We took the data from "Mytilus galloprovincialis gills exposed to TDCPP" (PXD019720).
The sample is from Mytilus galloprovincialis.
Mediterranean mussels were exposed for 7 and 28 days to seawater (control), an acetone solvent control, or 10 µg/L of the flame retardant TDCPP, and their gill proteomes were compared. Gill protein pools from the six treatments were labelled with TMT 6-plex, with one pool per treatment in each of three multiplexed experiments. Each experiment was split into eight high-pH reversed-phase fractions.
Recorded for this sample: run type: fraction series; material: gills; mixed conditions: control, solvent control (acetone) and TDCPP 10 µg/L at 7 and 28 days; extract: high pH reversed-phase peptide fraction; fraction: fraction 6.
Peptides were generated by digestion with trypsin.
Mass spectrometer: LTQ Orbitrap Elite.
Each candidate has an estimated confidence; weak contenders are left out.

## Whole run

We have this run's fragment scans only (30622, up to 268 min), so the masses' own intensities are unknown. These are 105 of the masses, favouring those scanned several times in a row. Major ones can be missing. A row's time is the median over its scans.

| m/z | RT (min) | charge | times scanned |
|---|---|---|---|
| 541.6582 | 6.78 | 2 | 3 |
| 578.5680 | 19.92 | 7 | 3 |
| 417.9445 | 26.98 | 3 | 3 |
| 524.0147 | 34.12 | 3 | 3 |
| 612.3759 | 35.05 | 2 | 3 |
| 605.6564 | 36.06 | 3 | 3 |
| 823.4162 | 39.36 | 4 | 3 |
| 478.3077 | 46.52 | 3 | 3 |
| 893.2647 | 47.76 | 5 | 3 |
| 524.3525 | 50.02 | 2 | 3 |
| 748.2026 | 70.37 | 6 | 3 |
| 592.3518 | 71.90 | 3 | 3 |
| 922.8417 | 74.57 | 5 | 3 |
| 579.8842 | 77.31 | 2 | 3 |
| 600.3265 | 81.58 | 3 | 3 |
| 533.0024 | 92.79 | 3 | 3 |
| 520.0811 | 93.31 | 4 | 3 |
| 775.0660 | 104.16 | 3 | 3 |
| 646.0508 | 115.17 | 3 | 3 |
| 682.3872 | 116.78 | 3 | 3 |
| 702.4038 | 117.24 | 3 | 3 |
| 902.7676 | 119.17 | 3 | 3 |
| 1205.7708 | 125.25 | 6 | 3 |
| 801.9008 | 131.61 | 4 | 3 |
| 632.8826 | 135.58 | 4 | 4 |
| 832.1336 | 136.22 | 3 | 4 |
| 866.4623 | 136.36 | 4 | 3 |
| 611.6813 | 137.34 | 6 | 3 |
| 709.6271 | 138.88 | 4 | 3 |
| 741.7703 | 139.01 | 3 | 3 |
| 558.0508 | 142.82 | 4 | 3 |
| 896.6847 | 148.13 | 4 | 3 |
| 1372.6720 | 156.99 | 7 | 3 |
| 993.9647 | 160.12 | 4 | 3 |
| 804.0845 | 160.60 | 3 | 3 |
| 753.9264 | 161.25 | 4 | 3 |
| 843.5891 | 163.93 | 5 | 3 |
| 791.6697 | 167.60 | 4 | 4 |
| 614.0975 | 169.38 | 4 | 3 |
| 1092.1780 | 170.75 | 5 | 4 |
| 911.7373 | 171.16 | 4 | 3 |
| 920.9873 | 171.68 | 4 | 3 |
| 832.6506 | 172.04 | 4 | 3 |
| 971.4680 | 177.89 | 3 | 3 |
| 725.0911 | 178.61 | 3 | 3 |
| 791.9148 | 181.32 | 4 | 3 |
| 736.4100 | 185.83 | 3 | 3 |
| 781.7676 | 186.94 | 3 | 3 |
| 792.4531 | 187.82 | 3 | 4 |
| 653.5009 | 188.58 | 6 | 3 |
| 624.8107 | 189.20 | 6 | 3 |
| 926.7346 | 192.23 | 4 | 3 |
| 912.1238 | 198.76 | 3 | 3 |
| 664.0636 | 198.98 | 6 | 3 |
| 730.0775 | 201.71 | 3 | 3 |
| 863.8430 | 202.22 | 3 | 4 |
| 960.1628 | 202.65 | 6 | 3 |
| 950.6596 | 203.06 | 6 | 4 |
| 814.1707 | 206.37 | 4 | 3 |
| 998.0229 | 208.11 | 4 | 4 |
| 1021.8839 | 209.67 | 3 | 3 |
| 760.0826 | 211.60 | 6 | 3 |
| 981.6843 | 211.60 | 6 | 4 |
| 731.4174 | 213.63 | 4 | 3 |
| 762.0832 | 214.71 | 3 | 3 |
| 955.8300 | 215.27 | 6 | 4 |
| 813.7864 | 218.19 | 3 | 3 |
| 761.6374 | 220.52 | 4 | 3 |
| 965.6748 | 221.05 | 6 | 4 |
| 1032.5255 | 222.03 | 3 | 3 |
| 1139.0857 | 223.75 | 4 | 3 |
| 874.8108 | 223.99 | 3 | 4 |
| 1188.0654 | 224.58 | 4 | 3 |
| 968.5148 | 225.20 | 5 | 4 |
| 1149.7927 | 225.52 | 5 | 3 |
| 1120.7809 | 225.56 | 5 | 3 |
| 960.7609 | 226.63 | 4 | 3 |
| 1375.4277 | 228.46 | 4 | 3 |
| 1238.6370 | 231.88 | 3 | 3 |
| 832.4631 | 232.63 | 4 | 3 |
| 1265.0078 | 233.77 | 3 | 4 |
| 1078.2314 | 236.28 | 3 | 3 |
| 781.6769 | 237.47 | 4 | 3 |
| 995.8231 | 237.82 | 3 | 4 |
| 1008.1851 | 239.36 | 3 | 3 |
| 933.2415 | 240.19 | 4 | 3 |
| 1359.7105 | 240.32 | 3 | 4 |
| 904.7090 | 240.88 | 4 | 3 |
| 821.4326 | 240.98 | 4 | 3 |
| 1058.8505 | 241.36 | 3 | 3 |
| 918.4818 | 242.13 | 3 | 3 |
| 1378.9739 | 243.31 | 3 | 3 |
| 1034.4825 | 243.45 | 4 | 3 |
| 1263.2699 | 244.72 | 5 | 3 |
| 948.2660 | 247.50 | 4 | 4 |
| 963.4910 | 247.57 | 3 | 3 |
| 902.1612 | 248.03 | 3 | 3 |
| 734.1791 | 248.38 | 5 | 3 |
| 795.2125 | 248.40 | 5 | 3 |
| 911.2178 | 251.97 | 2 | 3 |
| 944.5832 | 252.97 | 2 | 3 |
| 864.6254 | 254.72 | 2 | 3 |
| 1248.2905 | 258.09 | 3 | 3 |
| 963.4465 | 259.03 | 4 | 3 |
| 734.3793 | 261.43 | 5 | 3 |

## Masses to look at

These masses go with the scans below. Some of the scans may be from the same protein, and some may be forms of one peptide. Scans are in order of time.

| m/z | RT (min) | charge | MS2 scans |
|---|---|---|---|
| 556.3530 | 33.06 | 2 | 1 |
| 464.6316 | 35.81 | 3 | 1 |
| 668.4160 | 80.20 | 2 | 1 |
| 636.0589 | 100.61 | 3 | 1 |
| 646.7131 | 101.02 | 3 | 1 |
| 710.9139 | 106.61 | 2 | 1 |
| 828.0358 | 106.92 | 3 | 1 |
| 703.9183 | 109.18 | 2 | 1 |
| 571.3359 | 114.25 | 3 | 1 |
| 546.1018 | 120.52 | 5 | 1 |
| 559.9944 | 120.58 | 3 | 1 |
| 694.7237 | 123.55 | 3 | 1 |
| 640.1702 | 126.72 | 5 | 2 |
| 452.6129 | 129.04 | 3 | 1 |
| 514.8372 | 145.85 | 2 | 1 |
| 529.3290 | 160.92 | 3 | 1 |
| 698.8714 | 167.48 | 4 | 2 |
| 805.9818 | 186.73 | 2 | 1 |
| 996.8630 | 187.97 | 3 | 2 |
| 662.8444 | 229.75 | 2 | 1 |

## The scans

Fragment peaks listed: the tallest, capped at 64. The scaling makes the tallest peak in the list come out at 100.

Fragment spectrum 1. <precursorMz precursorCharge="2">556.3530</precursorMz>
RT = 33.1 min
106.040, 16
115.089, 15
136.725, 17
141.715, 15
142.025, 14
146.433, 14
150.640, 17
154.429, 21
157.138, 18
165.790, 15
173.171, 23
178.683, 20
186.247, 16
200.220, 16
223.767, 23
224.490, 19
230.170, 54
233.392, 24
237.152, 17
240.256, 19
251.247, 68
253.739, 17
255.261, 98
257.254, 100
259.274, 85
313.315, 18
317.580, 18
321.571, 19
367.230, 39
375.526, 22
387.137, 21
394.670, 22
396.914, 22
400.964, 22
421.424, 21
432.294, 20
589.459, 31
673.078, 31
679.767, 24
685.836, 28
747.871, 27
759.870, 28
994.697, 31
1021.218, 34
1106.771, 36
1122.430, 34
Ranking: unidentified

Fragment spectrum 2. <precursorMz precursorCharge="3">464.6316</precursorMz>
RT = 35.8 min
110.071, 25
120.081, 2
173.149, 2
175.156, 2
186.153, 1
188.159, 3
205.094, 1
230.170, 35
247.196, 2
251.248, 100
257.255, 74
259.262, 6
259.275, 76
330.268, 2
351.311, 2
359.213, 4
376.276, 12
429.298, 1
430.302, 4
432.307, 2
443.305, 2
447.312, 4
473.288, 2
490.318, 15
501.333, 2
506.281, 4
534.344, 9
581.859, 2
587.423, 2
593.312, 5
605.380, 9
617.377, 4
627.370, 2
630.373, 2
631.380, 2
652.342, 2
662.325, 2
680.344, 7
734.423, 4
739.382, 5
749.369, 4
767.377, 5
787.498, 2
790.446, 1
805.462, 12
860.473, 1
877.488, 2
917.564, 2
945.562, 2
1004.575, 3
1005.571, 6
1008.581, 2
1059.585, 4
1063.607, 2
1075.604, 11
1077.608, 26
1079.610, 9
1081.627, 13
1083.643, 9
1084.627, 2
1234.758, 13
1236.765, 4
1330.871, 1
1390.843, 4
Ranking: {"[+229.1629]-K[+229.1629]AEASAK[+229.1629]": "90%"}
Source protein: Protein disulfide-isomerase (MGAL_10B011470, A0A8B6EJ02)
Marked peaks:
376.276 → y1
447.312 → y2
534.344 → y3
605.380 → y4
734.423 → y5
805.462 → y6
587.423 → b1
787.498 → b3
945.562 → b5
473.288 → b5^2
429.298 → y2-H2O
230.170 → intact tag

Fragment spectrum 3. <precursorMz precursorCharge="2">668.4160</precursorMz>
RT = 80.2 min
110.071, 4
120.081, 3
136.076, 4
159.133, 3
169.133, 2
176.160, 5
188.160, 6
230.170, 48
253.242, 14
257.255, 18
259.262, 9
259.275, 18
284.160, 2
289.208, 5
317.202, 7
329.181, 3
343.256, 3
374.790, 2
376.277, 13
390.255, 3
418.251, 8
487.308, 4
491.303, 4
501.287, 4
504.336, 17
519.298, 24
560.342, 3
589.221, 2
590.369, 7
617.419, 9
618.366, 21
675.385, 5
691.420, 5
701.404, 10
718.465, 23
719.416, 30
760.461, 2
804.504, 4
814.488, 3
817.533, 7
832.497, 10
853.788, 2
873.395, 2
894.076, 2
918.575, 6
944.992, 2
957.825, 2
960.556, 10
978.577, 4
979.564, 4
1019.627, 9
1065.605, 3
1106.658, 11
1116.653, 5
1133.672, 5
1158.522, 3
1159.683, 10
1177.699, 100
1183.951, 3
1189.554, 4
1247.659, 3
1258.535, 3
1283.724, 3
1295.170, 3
Ranking: {"[+229.1629]-STTVLTQK[+229.1629]": "75%"}
Marked peaks:
376.277 → y1
504.336 → y2
718.465 → y4
817.533 → y5
918.575 → y6
1019.627 → y7
317.202 → b1
418.251 → b2
519.298 → b3
618.366 → b4
832.497 → b6
960.556 → b7
487.308 → y2-NH3
501.287 → b3-H2O
814.488 → b6-H2O
289.208 → a1
390.255 → a2
491.303 → a3
590.369 → a4
804.504 → a6
230.170 → intact tag

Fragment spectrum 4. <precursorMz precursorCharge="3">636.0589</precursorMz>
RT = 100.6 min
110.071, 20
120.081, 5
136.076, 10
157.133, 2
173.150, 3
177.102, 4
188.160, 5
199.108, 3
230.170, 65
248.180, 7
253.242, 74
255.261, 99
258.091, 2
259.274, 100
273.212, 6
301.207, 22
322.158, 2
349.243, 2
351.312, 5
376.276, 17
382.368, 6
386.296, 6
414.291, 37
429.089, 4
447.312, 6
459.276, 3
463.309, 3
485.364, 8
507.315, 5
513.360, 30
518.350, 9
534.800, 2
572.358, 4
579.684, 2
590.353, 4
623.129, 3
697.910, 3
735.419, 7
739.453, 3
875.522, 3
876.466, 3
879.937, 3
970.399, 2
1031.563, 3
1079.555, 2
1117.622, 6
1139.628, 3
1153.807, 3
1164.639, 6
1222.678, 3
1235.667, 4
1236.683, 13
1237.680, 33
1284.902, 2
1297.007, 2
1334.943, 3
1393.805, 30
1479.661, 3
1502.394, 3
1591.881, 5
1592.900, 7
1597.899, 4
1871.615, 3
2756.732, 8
Ranking: {"[+229.1629]-ALVPEYEK[+229.1629]AAK[+229.1629]": "99%"}
Source protein: Protein disulfide-isomerase (MGAL_10B011470, A0A8B6EJ02)
Marked peaks:
376.276 → y1
447.312 → y2
518.350 → y3
1393.805 → y8
301.207 → b1
414.291 → b2
513.360 → b3
739.453 → b5
1031.563 → b7
273.212 → a1
386.296 → a2
485.364 → a3
876.466 → internal-PEYEK[+229.1629]
136.076 → imm Y
230.170 → intact tag

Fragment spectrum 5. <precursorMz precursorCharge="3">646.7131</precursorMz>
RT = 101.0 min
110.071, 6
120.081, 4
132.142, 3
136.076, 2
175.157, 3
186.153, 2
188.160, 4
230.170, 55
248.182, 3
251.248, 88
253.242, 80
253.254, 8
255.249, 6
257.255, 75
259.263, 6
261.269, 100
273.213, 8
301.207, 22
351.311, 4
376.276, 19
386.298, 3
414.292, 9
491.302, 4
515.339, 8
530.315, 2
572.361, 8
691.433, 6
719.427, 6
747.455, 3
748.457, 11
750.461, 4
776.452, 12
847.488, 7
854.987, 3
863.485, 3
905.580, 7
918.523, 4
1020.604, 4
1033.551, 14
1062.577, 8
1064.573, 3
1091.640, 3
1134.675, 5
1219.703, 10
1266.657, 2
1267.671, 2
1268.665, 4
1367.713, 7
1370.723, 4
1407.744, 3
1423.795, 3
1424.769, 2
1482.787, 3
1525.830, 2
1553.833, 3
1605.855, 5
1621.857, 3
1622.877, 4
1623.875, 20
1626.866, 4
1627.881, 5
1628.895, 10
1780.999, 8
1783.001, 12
Ranking: {"[+229.1629]-ALTGFGAADGK[+229.1629]DK[+229.1629]": "99%"}
Source protein: Sperm flagellar protein 2 (MGAL_10B022787, A0A8B6BM01)
Marked peaks:
376.276 → y1
491.302 → y2
905.580 → y4
1020.604 → y5
1091.640 → y6
1219.703 → y8
1423.795 → y10
301.207 → b1
414.292 → b2
515.339 → b3
572.361 → b4
719.427 → b5
776.452 → b6
847.488 → b7
918.523 → b8
1033.551 → b9
273.213 → a1
386.298 → a2
691.433 → a5
748.457 → a6
530.315 → internal-DGK[+229.1629]
120.081 → imm F
230.170 → intact tag

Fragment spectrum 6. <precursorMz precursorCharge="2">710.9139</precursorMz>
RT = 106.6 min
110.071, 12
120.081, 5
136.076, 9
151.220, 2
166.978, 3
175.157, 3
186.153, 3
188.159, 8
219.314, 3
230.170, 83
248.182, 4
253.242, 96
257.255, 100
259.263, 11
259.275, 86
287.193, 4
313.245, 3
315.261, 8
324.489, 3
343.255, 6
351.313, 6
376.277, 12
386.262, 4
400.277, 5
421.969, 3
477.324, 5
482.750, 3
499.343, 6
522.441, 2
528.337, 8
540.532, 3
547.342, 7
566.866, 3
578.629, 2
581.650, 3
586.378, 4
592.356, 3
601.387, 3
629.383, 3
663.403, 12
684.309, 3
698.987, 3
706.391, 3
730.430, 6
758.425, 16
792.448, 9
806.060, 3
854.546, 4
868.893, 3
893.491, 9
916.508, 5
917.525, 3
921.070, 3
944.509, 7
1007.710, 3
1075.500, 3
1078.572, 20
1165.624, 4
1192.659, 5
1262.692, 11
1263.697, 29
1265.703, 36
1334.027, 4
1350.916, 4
Ranking: {"[+229.1629]-IGQTEWTK[+229.1629]": "99%"}
Source protein: Calpain catalytic domain-containing protein (MGAL_10B081307, A0A8B6CDB4)
Marked peaks:
376.277 → y1
477.324 → y2
663.403 → y3
792.448 → y4
893.491 → y5
1078.572 → y7
343.255 → b1
400.277 → b2
528.337 → b3
629.383 → b4
758.425 → b5
944.509 → b6
315.261 → a1
601.387 → a4
730.430 → a5
916.508 → a6
230.170 → intact tag

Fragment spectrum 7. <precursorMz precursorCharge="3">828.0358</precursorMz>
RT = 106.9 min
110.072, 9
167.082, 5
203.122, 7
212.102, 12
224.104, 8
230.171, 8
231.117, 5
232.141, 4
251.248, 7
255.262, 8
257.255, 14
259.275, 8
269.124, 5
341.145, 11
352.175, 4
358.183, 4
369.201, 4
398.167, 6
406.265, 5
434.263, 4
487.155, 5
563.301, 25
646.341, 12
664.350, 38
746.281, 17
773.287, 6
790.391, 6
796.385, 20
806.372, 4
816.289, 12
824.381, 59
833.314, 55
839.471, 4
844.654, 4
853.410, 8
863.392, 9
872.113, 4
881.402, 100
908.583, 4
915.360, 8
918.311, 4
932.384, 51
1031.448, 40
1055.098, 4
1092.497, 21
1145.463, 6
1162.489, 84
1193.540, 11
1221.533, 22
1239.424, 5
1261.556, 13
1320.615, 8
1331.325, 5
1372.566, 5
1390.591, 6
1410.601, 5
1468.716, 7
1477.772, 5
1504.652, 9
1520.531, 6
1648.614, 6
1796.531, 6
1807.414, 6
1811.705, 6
Ranking: {"[+229.1629]-GFETC[+57.0215]GPNEVMVVSGC[+57.0215]C[+57.0215]HGR": "99%"}
Source protein: Flotillin (MGAL_10B077256, A0A8B6H503)
Marked peaks:
232.141 → y2
369.201 → y3
746.281 → y6
833.314 → y7
932.384 → y8
1031.448 → y9
1162.489 → y10
1261.556 → y11
1390.591 → y12
1504.652 → y13
434.263 → b2
563.301 → b3
664.350 → b4
824.381 → b5
881.402 → b6
1092.497 → b8
1221.533 → b9
1320.615 → b10
352.175 → y3-NH3
816.289 → y7-NH3
915.360 → y8-NH3
1145.463 → y10-NH3
646.341 → b4-H2O
806.372 → b5-H2O
863.392 → b6-H2O
406.265 → a2
796.385 → a5
853.410 → a6
1193.540 → a9
203.122 → internal-VM-CO
212.102 → internal-PN
231.117 → internal-VM
269.124 → internal-GPN
341.145 → internal-PNE
398.167 → internal-GPNE
110.072 → imm H
230.171 → intact tag

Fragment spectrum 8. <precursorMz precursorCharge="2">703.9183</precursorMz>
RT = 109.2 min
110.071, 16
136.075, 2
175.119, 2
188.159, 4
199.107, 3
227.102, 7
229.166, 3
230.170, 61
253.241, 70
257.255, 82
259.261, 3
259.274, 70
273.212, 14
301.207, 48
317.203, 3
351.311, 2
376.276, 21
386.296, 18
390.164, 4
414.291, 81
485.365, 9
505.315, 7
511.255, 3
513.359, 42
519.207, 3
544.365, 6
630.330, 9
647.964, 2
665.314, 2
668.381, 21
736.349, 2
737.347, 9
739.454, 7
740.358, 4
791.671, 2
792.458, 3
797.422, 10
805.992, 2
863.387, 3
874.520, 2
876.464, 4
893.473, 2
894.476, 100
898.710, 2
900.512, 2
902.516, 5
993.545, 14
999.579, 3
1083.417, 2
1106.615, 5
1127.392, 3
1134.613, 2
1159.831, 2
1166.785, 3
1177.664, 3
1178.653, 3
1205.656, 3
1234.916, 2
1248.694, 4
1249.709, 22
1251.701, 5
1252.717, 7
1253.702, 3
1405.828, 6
Relative to scan 4, this peptide measures about 499.33 Da lighter. Recurring here: scan 4's b1, b2, b3, b5 and y1. Shifted by that mass: scan 4's y8 to 894.476 (y5 here).
Ranking: {"[+229.1629]-ALVPEYEK[+229.1629]": "99%"}
Source protein: Protein disulfide-isomerase (MGAL_10B011470, A0A8B6EJ02)
Marked peaks:
376.276 → y1
505.315 → y2
668.381 → y3
797.422 → y4
894.476 → y5
993.545 → y6
301.207 → b1
414.291 → b2
513.359 → b3
739.454 → b5
902.516 → b6
876.464 → y5-H2O
273.212 → a1
386.296 → a2
485.365 → a3
874.520 → a6
199.107 → internal-PE-CO
227.102 → internal-PE
390.164 → internal-PEY
519.207 → internal-PEYE
136.075 → imm Y
230.170 → intact tag

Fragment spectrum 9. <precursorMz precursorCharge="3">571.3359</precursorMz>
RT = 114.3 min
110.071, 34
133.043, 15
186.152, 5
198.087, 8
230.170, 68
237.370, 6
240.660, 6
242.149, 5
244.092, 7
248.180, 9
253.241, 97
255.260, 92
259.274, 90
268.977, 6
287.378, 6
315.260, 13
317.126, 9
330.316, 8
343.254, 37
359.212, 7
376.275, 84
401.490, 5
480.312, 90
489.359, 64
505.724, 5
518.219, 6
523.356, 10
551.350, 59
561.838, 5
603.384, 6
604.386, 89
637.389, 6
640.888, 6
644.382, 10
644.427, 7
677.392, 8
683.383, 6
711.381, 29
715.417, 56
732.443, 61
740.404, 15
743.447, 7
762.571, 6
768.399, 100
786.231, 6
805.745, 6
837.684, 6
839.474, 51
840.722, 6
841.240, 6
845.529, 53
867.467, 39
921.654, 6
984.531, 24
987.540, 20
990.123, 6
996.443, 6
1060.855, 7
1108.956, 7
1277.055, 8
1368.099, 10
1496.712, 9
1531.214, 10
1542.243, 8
Ranking: {"[+229.1629]-LHAC[+57.0215]GVLQDLK[+229.1629]": "99%"}
Source protein: Sperm flagellar protein 2 (MGAL_10B022787, A0A8B6BM01)
Marked peaks:
376.275 → y1
489.359 → y2
604.386 → y3
732.443 → y4
845.529 → y5
343.254 → b1
480.312 → b2
240.660 → b2^2
551.350 → b3
711.381 → b4
768.399 → b5
867.467 → b6
715.417 → y4-NH3
315.260 → a1
523.356 → a3
683.383 → a4
740.404 → a5
839.474 → a6
242.149 → internal-LQ
244.092 → internal-QD
317.126 → internal-C[+57.0215]GV
110.071 → imm H
133.043 → imm C(cam)
230.170 → intact tag

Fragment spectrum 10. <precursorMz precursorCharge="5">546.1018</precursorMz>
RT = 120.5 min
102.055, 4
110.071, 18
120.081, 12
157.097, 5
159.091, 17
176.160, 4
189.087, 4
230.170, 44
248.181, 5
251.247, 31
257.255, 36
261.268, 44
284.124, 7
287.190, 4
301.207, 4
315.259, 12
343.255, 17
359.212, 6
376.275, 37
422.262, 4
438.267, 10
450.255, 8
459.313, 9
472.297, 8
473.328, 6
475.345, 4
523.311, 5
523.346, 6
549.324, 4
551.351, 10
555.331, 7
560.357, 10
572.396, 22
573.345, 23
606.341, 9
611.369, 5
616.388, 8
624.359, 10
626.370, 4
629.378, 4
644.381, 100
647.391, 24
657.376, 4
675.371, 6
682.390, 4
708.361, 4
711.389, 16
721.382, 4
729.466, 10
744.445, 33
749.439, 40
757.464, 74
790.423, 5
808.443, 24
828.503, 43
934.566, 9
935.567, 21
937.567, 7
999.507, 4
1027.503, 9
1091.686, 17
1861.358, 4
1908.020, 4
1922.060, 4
Ranking: {"[+229.1629]-AHLMSEEVPADWDSK[+229.1629]PVK[+229.1629]": "90%"}
Source protein: Protein disulfide-isomerase (MGAL_10B011470, A0A8B6EJ02)
Marked peaks:
376.275 → y1
475.345 → y2
572.396 → y3
301.207 → b1
438.267 → b2
551.351 → b3
682.390 → b4
1027.503 → b7
999.507 → a7
102.055 → imm E
110.071 → imm H
159.091 → imm W
230.170 → intact tag

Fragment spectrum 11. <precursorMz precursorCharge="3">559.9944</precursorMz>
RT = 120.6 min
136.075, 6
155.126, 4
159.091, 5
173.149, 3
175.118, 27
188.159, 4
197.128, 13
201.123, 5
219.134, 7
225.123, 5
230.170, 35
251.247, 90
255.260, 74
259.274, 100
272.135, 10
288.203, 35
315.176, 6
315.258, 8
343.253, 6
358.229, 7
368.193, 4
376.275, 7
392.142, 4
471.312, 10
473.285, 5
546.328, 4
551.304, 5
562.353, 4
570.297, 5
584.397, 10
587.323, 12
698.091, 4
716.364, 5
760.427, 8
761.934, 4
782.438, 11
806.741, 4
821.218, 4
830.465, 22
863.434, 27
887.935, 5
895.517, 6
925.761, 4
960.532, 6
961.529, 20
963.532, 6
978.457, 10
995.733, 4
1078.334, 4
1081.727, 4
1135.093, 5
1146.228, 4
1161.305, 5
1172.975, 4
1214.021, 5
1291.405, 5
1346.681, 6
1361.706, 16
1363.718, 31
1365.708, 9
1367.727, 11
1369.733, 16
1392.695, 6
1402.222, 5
Ranking: {"[+229.1629]-LK[+229.1629]DFENALNR": "90%"}
Source protein: Sperm flagellar protein 2 (MGAL_10B022787, A0A8B6BM01)
Marked peaks:
175.118 → y1
473.285 → y4
587.323 → y5
716.364 → y6
863.434 → y7
978.457 → y8
343.253 → b1
546.328 → b5^2
272.135 → y2-NH3
570.297 → y5-NH3
315.258 → a1
230.170 → intact tag

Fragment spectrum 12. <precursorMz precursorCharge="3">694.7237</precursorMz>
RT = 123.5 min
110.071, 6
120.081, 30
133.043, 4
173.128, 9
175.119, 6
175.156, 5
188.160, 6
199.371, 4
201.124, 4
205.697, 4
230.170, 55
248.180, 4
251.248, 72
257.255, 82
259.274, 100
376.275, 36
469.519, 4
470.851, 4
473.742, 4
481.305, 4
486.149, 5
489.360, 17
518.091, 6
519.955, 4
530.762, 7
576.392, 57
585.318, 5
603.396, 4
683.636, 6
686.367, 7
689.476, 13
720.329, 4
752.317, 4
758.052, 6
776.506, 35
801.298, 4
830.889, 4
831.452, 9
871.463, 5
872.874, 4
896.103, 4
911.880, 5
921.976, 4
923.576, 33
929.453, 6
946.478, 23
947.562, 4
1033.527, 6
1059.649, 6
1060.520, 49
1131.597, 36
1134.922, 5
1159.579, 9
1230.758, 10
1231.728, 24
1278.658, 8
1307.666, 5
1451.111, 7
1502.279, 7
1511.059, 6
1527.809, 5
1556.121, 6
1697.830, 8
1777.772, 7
Ranking: {"[+229.1629]-RSETQDNVFSLSLK[+229.1629]": "99%"}
Source protein: SH2 domain-containing protein (MGAL_10B028319, A0A8B6ETC0)
Marked peaks:
376.275 → y1
489.360 → y2
576.392 → y3
689.476 → y4
776.506 → y5
923.576 → y6
831.452 → b5
946.478 → b6
473.742 → b6^2
1060.520 → b7
530.762 → b7^2
1159.579 → b8
585.318 → b3-NH3
686.367 → b4-NH3
929.453 → b6-NH3
1131.597 → a8
120.081 → imm F
230.170 → intact tag

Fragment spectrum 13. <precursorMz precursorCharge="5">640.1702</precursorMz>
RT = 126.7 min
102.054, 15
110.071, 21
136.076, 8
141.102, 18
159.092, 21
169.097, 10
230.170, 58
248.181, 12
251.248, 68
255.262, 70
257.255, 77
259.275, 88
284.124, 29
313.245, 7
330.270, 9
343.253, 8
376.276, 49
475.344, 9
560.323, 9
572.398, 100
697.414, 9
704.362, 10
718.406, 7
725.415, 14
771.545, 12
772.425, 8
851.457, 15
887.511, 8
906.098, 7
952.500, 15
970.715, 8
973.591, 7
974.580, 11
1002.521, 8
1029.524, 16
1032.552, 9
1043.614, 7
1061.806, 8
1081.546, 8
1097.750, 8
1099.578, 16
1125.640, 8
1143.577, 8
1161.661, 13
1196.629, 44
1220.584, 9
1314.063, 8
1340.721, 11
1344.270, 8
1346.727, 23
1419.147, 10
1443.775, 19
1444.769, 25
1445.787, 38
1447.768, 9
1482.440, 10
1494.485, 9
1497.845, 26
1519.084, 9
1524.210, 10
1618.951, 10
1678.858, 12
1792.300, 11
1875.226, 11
Against scan 10, the neutral mass is about 470.34 Da heavier. Recurring here: that scan's y1, y2 and y3. Shifted by that mass: scan 10's b1 to 771.545 (b3 here), b7 to 1497.845 (b9 here).
Ranking: {"[+229.1629]-LK[+229.1629]AHLMSEEVPADWDSK[+229.1629]PVK[+229.1629]": "90%"}
Source protein: Protein disulfide-isomerase (MGAL_10B011470, A0A8B6EJ02)
Marked peaks:
376.276 → y1
475.344 → y2
572.398 → y3
343.253 → b1
771.545 → b3
1497.845 → b9
102.054 → imm E
110.071 → imm H
159.092 → imm W
230.170 → intact tag

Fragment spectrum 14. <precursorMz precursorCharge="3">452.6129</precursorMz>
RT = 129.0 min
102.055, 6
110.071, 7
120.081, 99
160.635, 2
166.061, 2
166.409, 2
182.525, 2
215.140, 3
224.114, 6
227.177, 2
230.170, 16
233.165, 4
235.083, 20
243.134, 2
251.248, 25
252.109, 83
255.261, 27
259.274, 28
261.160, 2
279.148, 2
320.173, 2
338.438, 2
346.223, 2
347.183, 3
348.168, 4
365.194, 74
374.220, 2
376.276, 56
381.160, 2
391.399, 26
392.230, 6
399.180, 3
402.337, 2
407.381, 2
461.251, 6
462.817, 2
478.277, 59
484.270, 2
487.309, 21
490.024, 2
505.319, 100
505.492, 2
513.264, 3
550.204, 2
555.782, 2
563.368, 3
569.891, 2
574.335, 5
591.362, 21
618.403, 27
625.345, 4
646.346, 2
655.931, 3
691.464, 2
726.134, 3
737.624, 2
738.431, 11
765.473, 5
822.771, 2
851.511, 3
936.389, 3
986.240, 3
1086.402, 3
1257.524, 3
Ranking: {"NHILLFLEK[+229.1629]": "99%"}
Source protein: Protein disulfide-isomerase (MGAL_10B011470, A0A8B6EJ02)
Marked peaks:
376.276 → y1
505.319 → y2
618.403 → y3
765.473 → y4
252.109 → b2
365.194 → b3
478.277 → b4
591.362 → b5
738.431 → b6
851.511 → b7
487.309 → y2-H2O
235.083 → b2-NH3
347.183 → b3-H2O
348.168 → b3-NH3
461.251 → b4-NH3
574.335 → b5-NH3
224.114 → a2
563.368 → a5
215.140 → internal-LE-CO
227.177 → internal-IL
233.165 → internal-LF-CO
243.134 → internal-LE
261.160 → internal-LF
102.055 → imm E
110.071 → imm H
120.081 → imm F
230.170 → intact tag

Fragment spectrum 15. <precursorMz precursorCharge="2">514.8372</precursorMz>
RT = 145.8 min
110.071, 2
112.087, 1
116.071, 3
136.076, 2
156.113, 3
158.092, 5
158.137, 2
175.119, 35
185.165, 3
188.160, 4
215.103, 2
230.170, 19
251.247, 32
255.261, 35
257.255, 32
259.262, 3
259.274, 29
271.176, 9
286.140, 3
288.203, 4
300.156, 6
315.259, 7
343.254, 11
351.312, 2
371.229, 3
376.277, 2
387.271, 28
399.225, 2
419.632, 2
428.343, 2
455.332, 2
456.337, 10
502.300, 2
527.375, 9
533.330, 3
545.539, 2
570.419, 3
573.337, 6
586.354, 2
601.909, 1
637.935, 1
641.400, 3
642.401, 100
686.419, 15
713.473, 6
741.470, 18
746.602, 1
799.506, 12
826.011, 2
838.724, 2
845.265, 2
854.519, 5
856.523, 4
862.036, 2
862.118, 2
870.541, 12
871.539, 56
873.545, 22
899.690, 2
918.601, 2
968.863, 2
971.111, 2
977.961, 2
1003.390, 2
Ranking: {"[+229.1629]-LLADVLR": "99%"}
Source protein: Cilia- and flagella-associated protein 53 (MGAL_10B045798, A0A8B6BL13)
Marked peaks:
175.119 → y1
288.203 → y2
387.271 → y3
502.300 → y4
573.337 → y5
686.419 → y6
343.254 → b1
456.337 → b2
527.375 → b3
642.401 → b4
741.470 → b5
158.092 → y1-NH3
271.176 → y2-NH3
315.259 → a1
428.343 → a2
713.473 → a5
215.103 → internal-DV
286.140 → internal-ADV
300.156 → internal-LAD
399.225 → internal-LADV
112.087 → imm R-NH3
230.170 → intact tag

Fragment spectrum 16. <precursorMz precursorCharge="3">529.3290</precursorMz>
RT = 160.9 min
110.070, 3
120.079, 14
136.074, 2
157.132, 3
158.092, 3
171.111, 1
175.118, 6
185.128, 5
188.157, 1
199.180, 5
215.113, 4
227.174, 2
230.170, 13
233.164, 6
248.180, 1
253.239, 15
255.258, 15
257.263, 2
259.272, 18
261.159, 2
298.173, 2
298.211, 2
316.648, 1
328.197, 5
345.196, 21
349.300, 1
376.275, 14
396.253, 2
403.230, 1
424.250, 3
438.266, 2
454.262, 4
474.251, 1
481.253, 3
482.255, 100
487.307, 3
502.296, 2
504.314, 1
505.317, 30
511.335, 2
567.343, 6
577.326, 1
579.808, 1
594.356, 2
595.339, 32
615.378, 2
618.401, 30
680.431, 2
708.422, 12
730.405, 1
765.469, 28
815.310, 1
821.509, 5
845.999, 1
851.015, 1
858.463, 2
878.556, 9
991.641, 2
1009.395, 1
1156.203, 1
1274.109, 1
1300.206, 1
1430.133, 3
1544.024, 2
Against scan 14, this peptide measures about 230.15 Da heavier. Recurring here: that scan's y1, y2, y3 and y4. Moved by the same mass: scan 14's b2 to 482.255, b3 to 595.339, b4 to 708.422, b5 to 821.509.
Ranking: {"[+229.1629]-N[+0.9840]HILLFLEK[+229.1629]": "99%"}
Source protein: Protein disulfide-isomerase (MGAL_10B011470, A0A8B6EJ02)
Marked peaks:
376.275 → y1
505.317 → y2
618.401 → y3
765.469 → y4
878.556 → y5
991.641 → y6
345.196 → b1
482.255 → b2
595.339 → b3
298.173 → b3^2
708.422 → b4
821.509 → b5
487.307 → y2-H2O
577.326 → b3-H2O
454.262 → a2
567.343 → a3
680.431 → a4
199.180 → internal-IL-CO
227.174 → internal-IL
233.164 → internal-LF-CO
261.159 → internal-LF
110.070 → imm H
120.079 → imm F
230.170 → intact tag

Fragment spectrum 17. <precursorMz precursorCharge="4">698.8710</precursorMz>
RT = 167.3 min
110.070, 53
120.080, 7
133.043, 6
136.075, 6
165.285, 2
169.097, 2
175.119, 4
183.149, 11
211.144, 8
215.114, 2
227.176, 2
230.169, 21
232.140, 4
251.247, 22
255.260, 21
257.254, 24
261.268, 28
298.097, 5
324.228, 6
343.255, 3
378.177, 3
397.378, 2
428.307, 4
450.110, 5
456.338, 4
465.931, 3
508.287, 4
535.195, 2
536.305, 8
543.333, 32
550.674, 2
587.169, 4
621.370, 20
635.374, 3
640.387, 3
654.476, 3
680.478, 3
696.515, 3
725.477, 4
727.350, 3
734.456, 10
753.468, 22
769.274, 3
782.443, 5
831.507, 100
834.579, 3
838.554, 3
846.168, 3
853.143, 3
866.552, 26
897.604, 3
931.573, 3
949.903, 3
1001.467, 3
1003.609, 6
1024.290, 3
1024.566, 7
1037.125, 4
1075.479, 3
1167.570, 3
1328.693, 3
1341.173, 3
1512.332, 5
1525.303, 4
Ranking: {"[+229.1629]-VVDPLIHC[+57.0215]C[+57.0215]ELC[+57.0215]HVPILLYGR": "99%"}
Source protein: E3 ubiquitin-protein ligase Hakai (MGAL_10B068825, A0A8B6DJY6)
Marked peaks:
175.119 → y1
232.140 → y2
508.287 → y4
621.370 → y5
734.456 → y6
831.507 → y7
428.307 → b2
543.333 → b3
640.387 → b4
753.468 → b5
866.552 → b6
1003.609 → b7
215.114 → y2-NH3
378.177 → y3-NH3
725.477 → a5
838.554 → a6
183.149 → internal-PL-CO
211.144 → internal-PL
227.176 → internal-LI
298.097 → internal-HC[+57.0215]
324.228 → internal-PLI
450.110 → internal-C[+57.0215]C[+57.0215]E
587.169 → internal-HC[+57.0215]C[+57.0215]E
110.070 → imm H
133.043 → imm C(cam)
136.075 → imm Y
230.169 → intact tag

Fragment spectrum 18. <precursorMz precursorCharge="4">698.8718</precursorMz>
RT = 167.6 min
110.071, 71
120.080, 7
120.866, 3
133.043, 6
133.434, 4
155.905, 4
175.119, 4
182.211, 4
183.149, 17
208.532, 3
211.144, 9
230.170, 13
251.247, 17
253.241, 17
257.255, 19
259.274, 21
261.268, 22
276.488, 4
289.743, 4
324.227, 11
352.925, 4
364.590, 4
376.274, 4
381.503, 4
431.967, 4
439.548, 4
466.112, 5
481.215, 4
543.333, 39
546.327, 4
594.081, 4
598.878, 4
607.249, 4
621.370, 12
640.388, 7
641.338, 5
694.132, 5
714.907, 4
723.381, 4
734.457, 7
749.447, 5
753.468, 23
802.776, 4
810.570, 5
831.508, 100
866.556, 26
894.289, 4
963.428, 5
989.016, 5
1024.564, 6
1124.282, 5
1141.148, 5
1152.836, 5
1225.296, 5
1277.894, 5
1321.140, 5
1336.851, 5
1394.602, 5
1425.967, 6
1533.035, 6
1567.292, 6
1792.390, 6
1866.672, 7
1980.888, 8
The same precursor as scan 17 and at about the same time. Shared peaks include that scan's b3, b4, b5, b6, y1, y5, y6 and y7.
Ranking: {"[+229.1629]-VVDPLIHC[+57.0215]C[+57.0215]ELC[+57.0215]HVPILLYGR": "90%"}
Source protein: E3 ubiquitin-protein ligase Hakai (MGAL_10B068825, A0A8B6DJY6)
Marked peaks:
175.119 → y1
621.370 → y5
734.457 → y6
831.508 → y7
543.333 → b3
640.388 → b4
753.468 → b5
866.556 → b6
183.149 → internal-PL-CO
211.144 → internal-PL
324.227 → internal-PLI
110.071 → imm H
133.043 → imm C(cam)
230.170 → intact tag

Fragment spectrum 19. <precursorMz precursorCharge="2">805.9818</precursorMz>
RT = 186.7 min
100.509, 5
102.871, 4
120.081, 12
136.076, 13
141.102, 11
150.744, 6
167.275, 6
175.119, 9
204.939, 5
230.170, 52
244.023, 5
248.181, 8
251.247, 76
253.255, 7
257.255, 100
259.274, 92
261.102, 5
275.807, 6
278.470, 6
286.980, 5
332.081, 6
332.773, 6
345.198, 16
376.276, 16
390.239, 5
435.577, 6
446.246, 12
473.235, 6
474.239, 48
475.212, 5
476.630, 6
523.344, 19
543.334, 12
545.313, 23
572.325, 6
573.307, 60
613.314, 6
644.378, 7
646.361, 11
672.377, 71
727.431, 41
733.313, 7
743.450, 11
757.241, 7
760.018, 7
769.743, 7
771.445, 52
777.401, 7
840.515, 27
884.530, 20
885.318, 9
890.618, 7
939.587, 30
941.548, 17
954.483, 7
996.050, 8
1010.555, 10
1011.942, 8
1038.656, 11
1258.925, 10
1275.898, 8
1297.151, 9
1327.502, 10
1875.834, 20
Ranking: {"[+229.1629]-DEVVVIGFFK[+229.1629]": "99%"}
Source protein: Protein disulfide-isomerase (MGAL_10B011470, A0A8B6EJ02)
Marked peaks:
376.276 → y1
523.344 → y2
727.431 → y4
840.515 → y5
939.587 → y6
1038.656 → y7
345.198 → b1
474.239 → b2
573.307 → b3
672.377 → b4
771.445 → b5
884.530 → b6
941.548 → b7
446.246 → a2
545.313 → a3
644.378 → a4
743.450 → a5
120.081 → imm F
230.170 → intact tag

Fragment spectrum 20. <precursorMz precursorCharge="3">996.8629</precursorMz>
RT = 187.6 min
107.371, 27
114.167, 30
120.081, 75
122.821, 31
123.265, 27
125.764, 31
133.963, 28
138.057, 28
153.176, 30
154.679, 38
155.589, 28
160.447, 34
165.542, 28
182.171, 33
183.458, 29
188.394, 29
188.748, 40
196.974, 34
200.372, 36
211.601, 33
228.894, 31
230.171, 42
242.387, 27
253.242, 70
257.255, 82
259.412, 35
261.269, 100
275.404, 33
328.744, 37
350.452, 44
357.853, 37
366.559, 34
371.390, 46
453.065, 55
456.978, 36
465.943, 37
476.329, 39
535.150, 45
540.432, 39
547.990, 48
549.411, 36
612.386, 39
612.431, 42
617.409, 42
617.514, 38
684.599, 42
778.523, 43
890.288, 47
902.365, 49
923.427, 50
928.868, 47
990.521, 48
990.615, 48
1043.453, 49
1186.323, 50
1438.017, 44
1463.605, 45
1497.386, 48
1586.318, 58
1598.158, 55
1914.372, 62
Ranking: unassigned

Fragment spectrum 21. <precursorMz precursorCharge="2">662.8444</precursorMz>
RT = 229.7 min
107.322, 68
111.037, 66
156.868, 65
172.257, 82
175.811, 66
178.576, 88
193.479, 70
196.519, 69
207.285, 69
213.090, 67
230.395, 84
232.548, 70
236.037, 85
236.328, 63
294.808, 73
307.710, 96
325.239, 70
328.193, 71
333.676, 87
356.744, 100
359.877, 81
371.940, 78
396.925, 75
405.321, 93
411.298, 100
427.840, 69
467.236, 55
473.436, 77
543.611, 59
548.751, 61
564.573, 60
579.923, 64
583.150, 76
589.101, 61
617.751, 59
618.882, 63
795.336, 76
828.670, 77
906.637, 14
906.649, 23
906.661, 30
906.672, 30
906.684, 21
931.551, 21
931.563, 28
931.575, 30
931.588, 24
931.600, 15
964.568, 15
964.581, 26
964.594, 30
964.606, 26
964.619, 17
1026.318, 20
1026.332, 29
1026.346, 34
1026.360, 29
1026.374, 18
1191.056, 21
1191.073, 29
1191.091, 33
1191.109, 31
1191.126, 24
Ranking: unknown

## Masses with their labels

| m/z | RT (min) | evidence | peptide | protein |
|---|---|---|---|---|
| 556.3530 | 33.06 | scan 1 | unknown | - |
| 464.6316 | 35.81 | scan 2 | [+229.1629]-K[+229.1629]AEASAK[+229.1629] | Protein disulfide-isomerase (A0A8B6EJ02) |
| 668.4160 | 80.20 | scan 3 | [+229.1629]-STTVLTQK[+229.1629] (uncertain) | - |
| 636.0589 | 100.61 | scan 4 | [+229.1629]-ALVPEYEK[+229.1629]AAK[+229.1629] | Protein disulfide-isomerase (A0A8B6EJ02) |
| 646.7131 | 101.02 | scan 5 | [+229.1629]-ALTGFGAADGK[+229.1629]DK[+229.1629] | Sperm flagellar protein 2 (A0A8B6BM01) |
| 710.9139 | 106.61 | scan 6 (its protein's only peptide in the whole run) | [+229.1629]-IGQTEWTK[+229.1629] | Calpain catalytic domain-containing protein (A0A8B6CDB4) (rests on one peptide) |
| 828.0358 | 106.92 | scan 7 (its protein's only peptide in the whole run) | [+229.1629]-GFETC[+57.0215]GPNEVMVVSGC[+57.0215]C[+57.0215]HGR | Flotillin (A0A8B6H503) (rests on one peptide) |
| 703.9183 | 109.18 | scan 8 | [+229.1629]-ALVPEYEK[+229.1629] | Protein disulfide-isomerase (A0A8B6EJ02) |
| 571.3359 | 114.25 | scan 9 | [+229.1629]-LHAC[+57.0215]GVLQDLK[+229.1629] | Sperm flagellar protein 2 (A0A8B6BM01) |
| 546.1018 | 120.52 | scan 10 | [+229.1629]-AHLMSEEVPADWDSK[+229.1629]PVK[+229.1629] | Protein disulfide-isomerase (A0A8B6EJ02) |
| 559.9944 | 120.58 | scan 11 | [+229.1629]-LK[+229.1629]DFENALNR | Sperm flagellar protein 2 (A0A8B6BM01) |
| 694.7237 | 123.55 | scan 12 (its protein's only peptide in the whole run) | [+229.1629]-RSETQDNVFSLSLK[+229.1629] | SH2 domain-containing protein (A0A8B6ETC0) (rests on one peptide) |
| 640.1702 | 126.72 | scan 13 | [+229.1629]-LK[+229.1629]AHLMSEEVPADWDSK[+229.1629]PVK[+229.1629] | Protein disulfide-isomerase (A0A8B6EJ02) |
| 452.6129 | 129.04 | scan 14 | NHILLFLEK[+229.1629] | Protein disulfide-isomerase (A0A8B6EJ02) |
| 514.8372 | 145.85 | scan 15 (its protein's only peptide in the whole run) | [+229.1629]-LLADVLR | Cilia- and flagella-associated protein 53 (A0A8B6BL13) (rests on one peptide) |
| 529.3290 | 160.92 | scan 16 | [+229.1629]-N[+0.9840]HILLFLEK[+229.1629] | Protein disulfide-isomerase (A0A8B6EJ02) |
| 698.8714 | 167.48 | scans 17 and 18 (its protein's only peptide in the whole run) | [+229.1629]-VVDPLIHC[+57.0215]C[+57.0215]ELC[+57.0215]HVPILLYGR | E3 ubiquitin-protein ligase Hakai (A0A8B6DJY6) (rests on one peptide) |
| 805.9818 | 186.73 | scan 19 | [+229.1629]-DEVVVIGFFK[+229.1629] | Protein disulfide-isomerase (A0A8B6EJ02) |
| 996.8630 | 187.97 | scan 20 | unknown | - |
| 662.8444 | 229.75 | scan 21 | unknown | - |

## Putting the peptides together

- Scans 2, 4, 8, 10, 13, 14, 16 and 19: 7 peptides of Protein disulfide-isomerase (MGAL_10B011470, A0A8B6EJ02). These scans cover residues 57-67, 149-158, 251-266 and 347-366 of its 497 residues.
- Scans 5, 9 and 11: 3 peptides of Sperm flagellar protein 2 (MGAL_10B022787, A0A8B6BM01). These scans cover residues 380-389, 738-750 and 1471-1481 of its 1887 residues.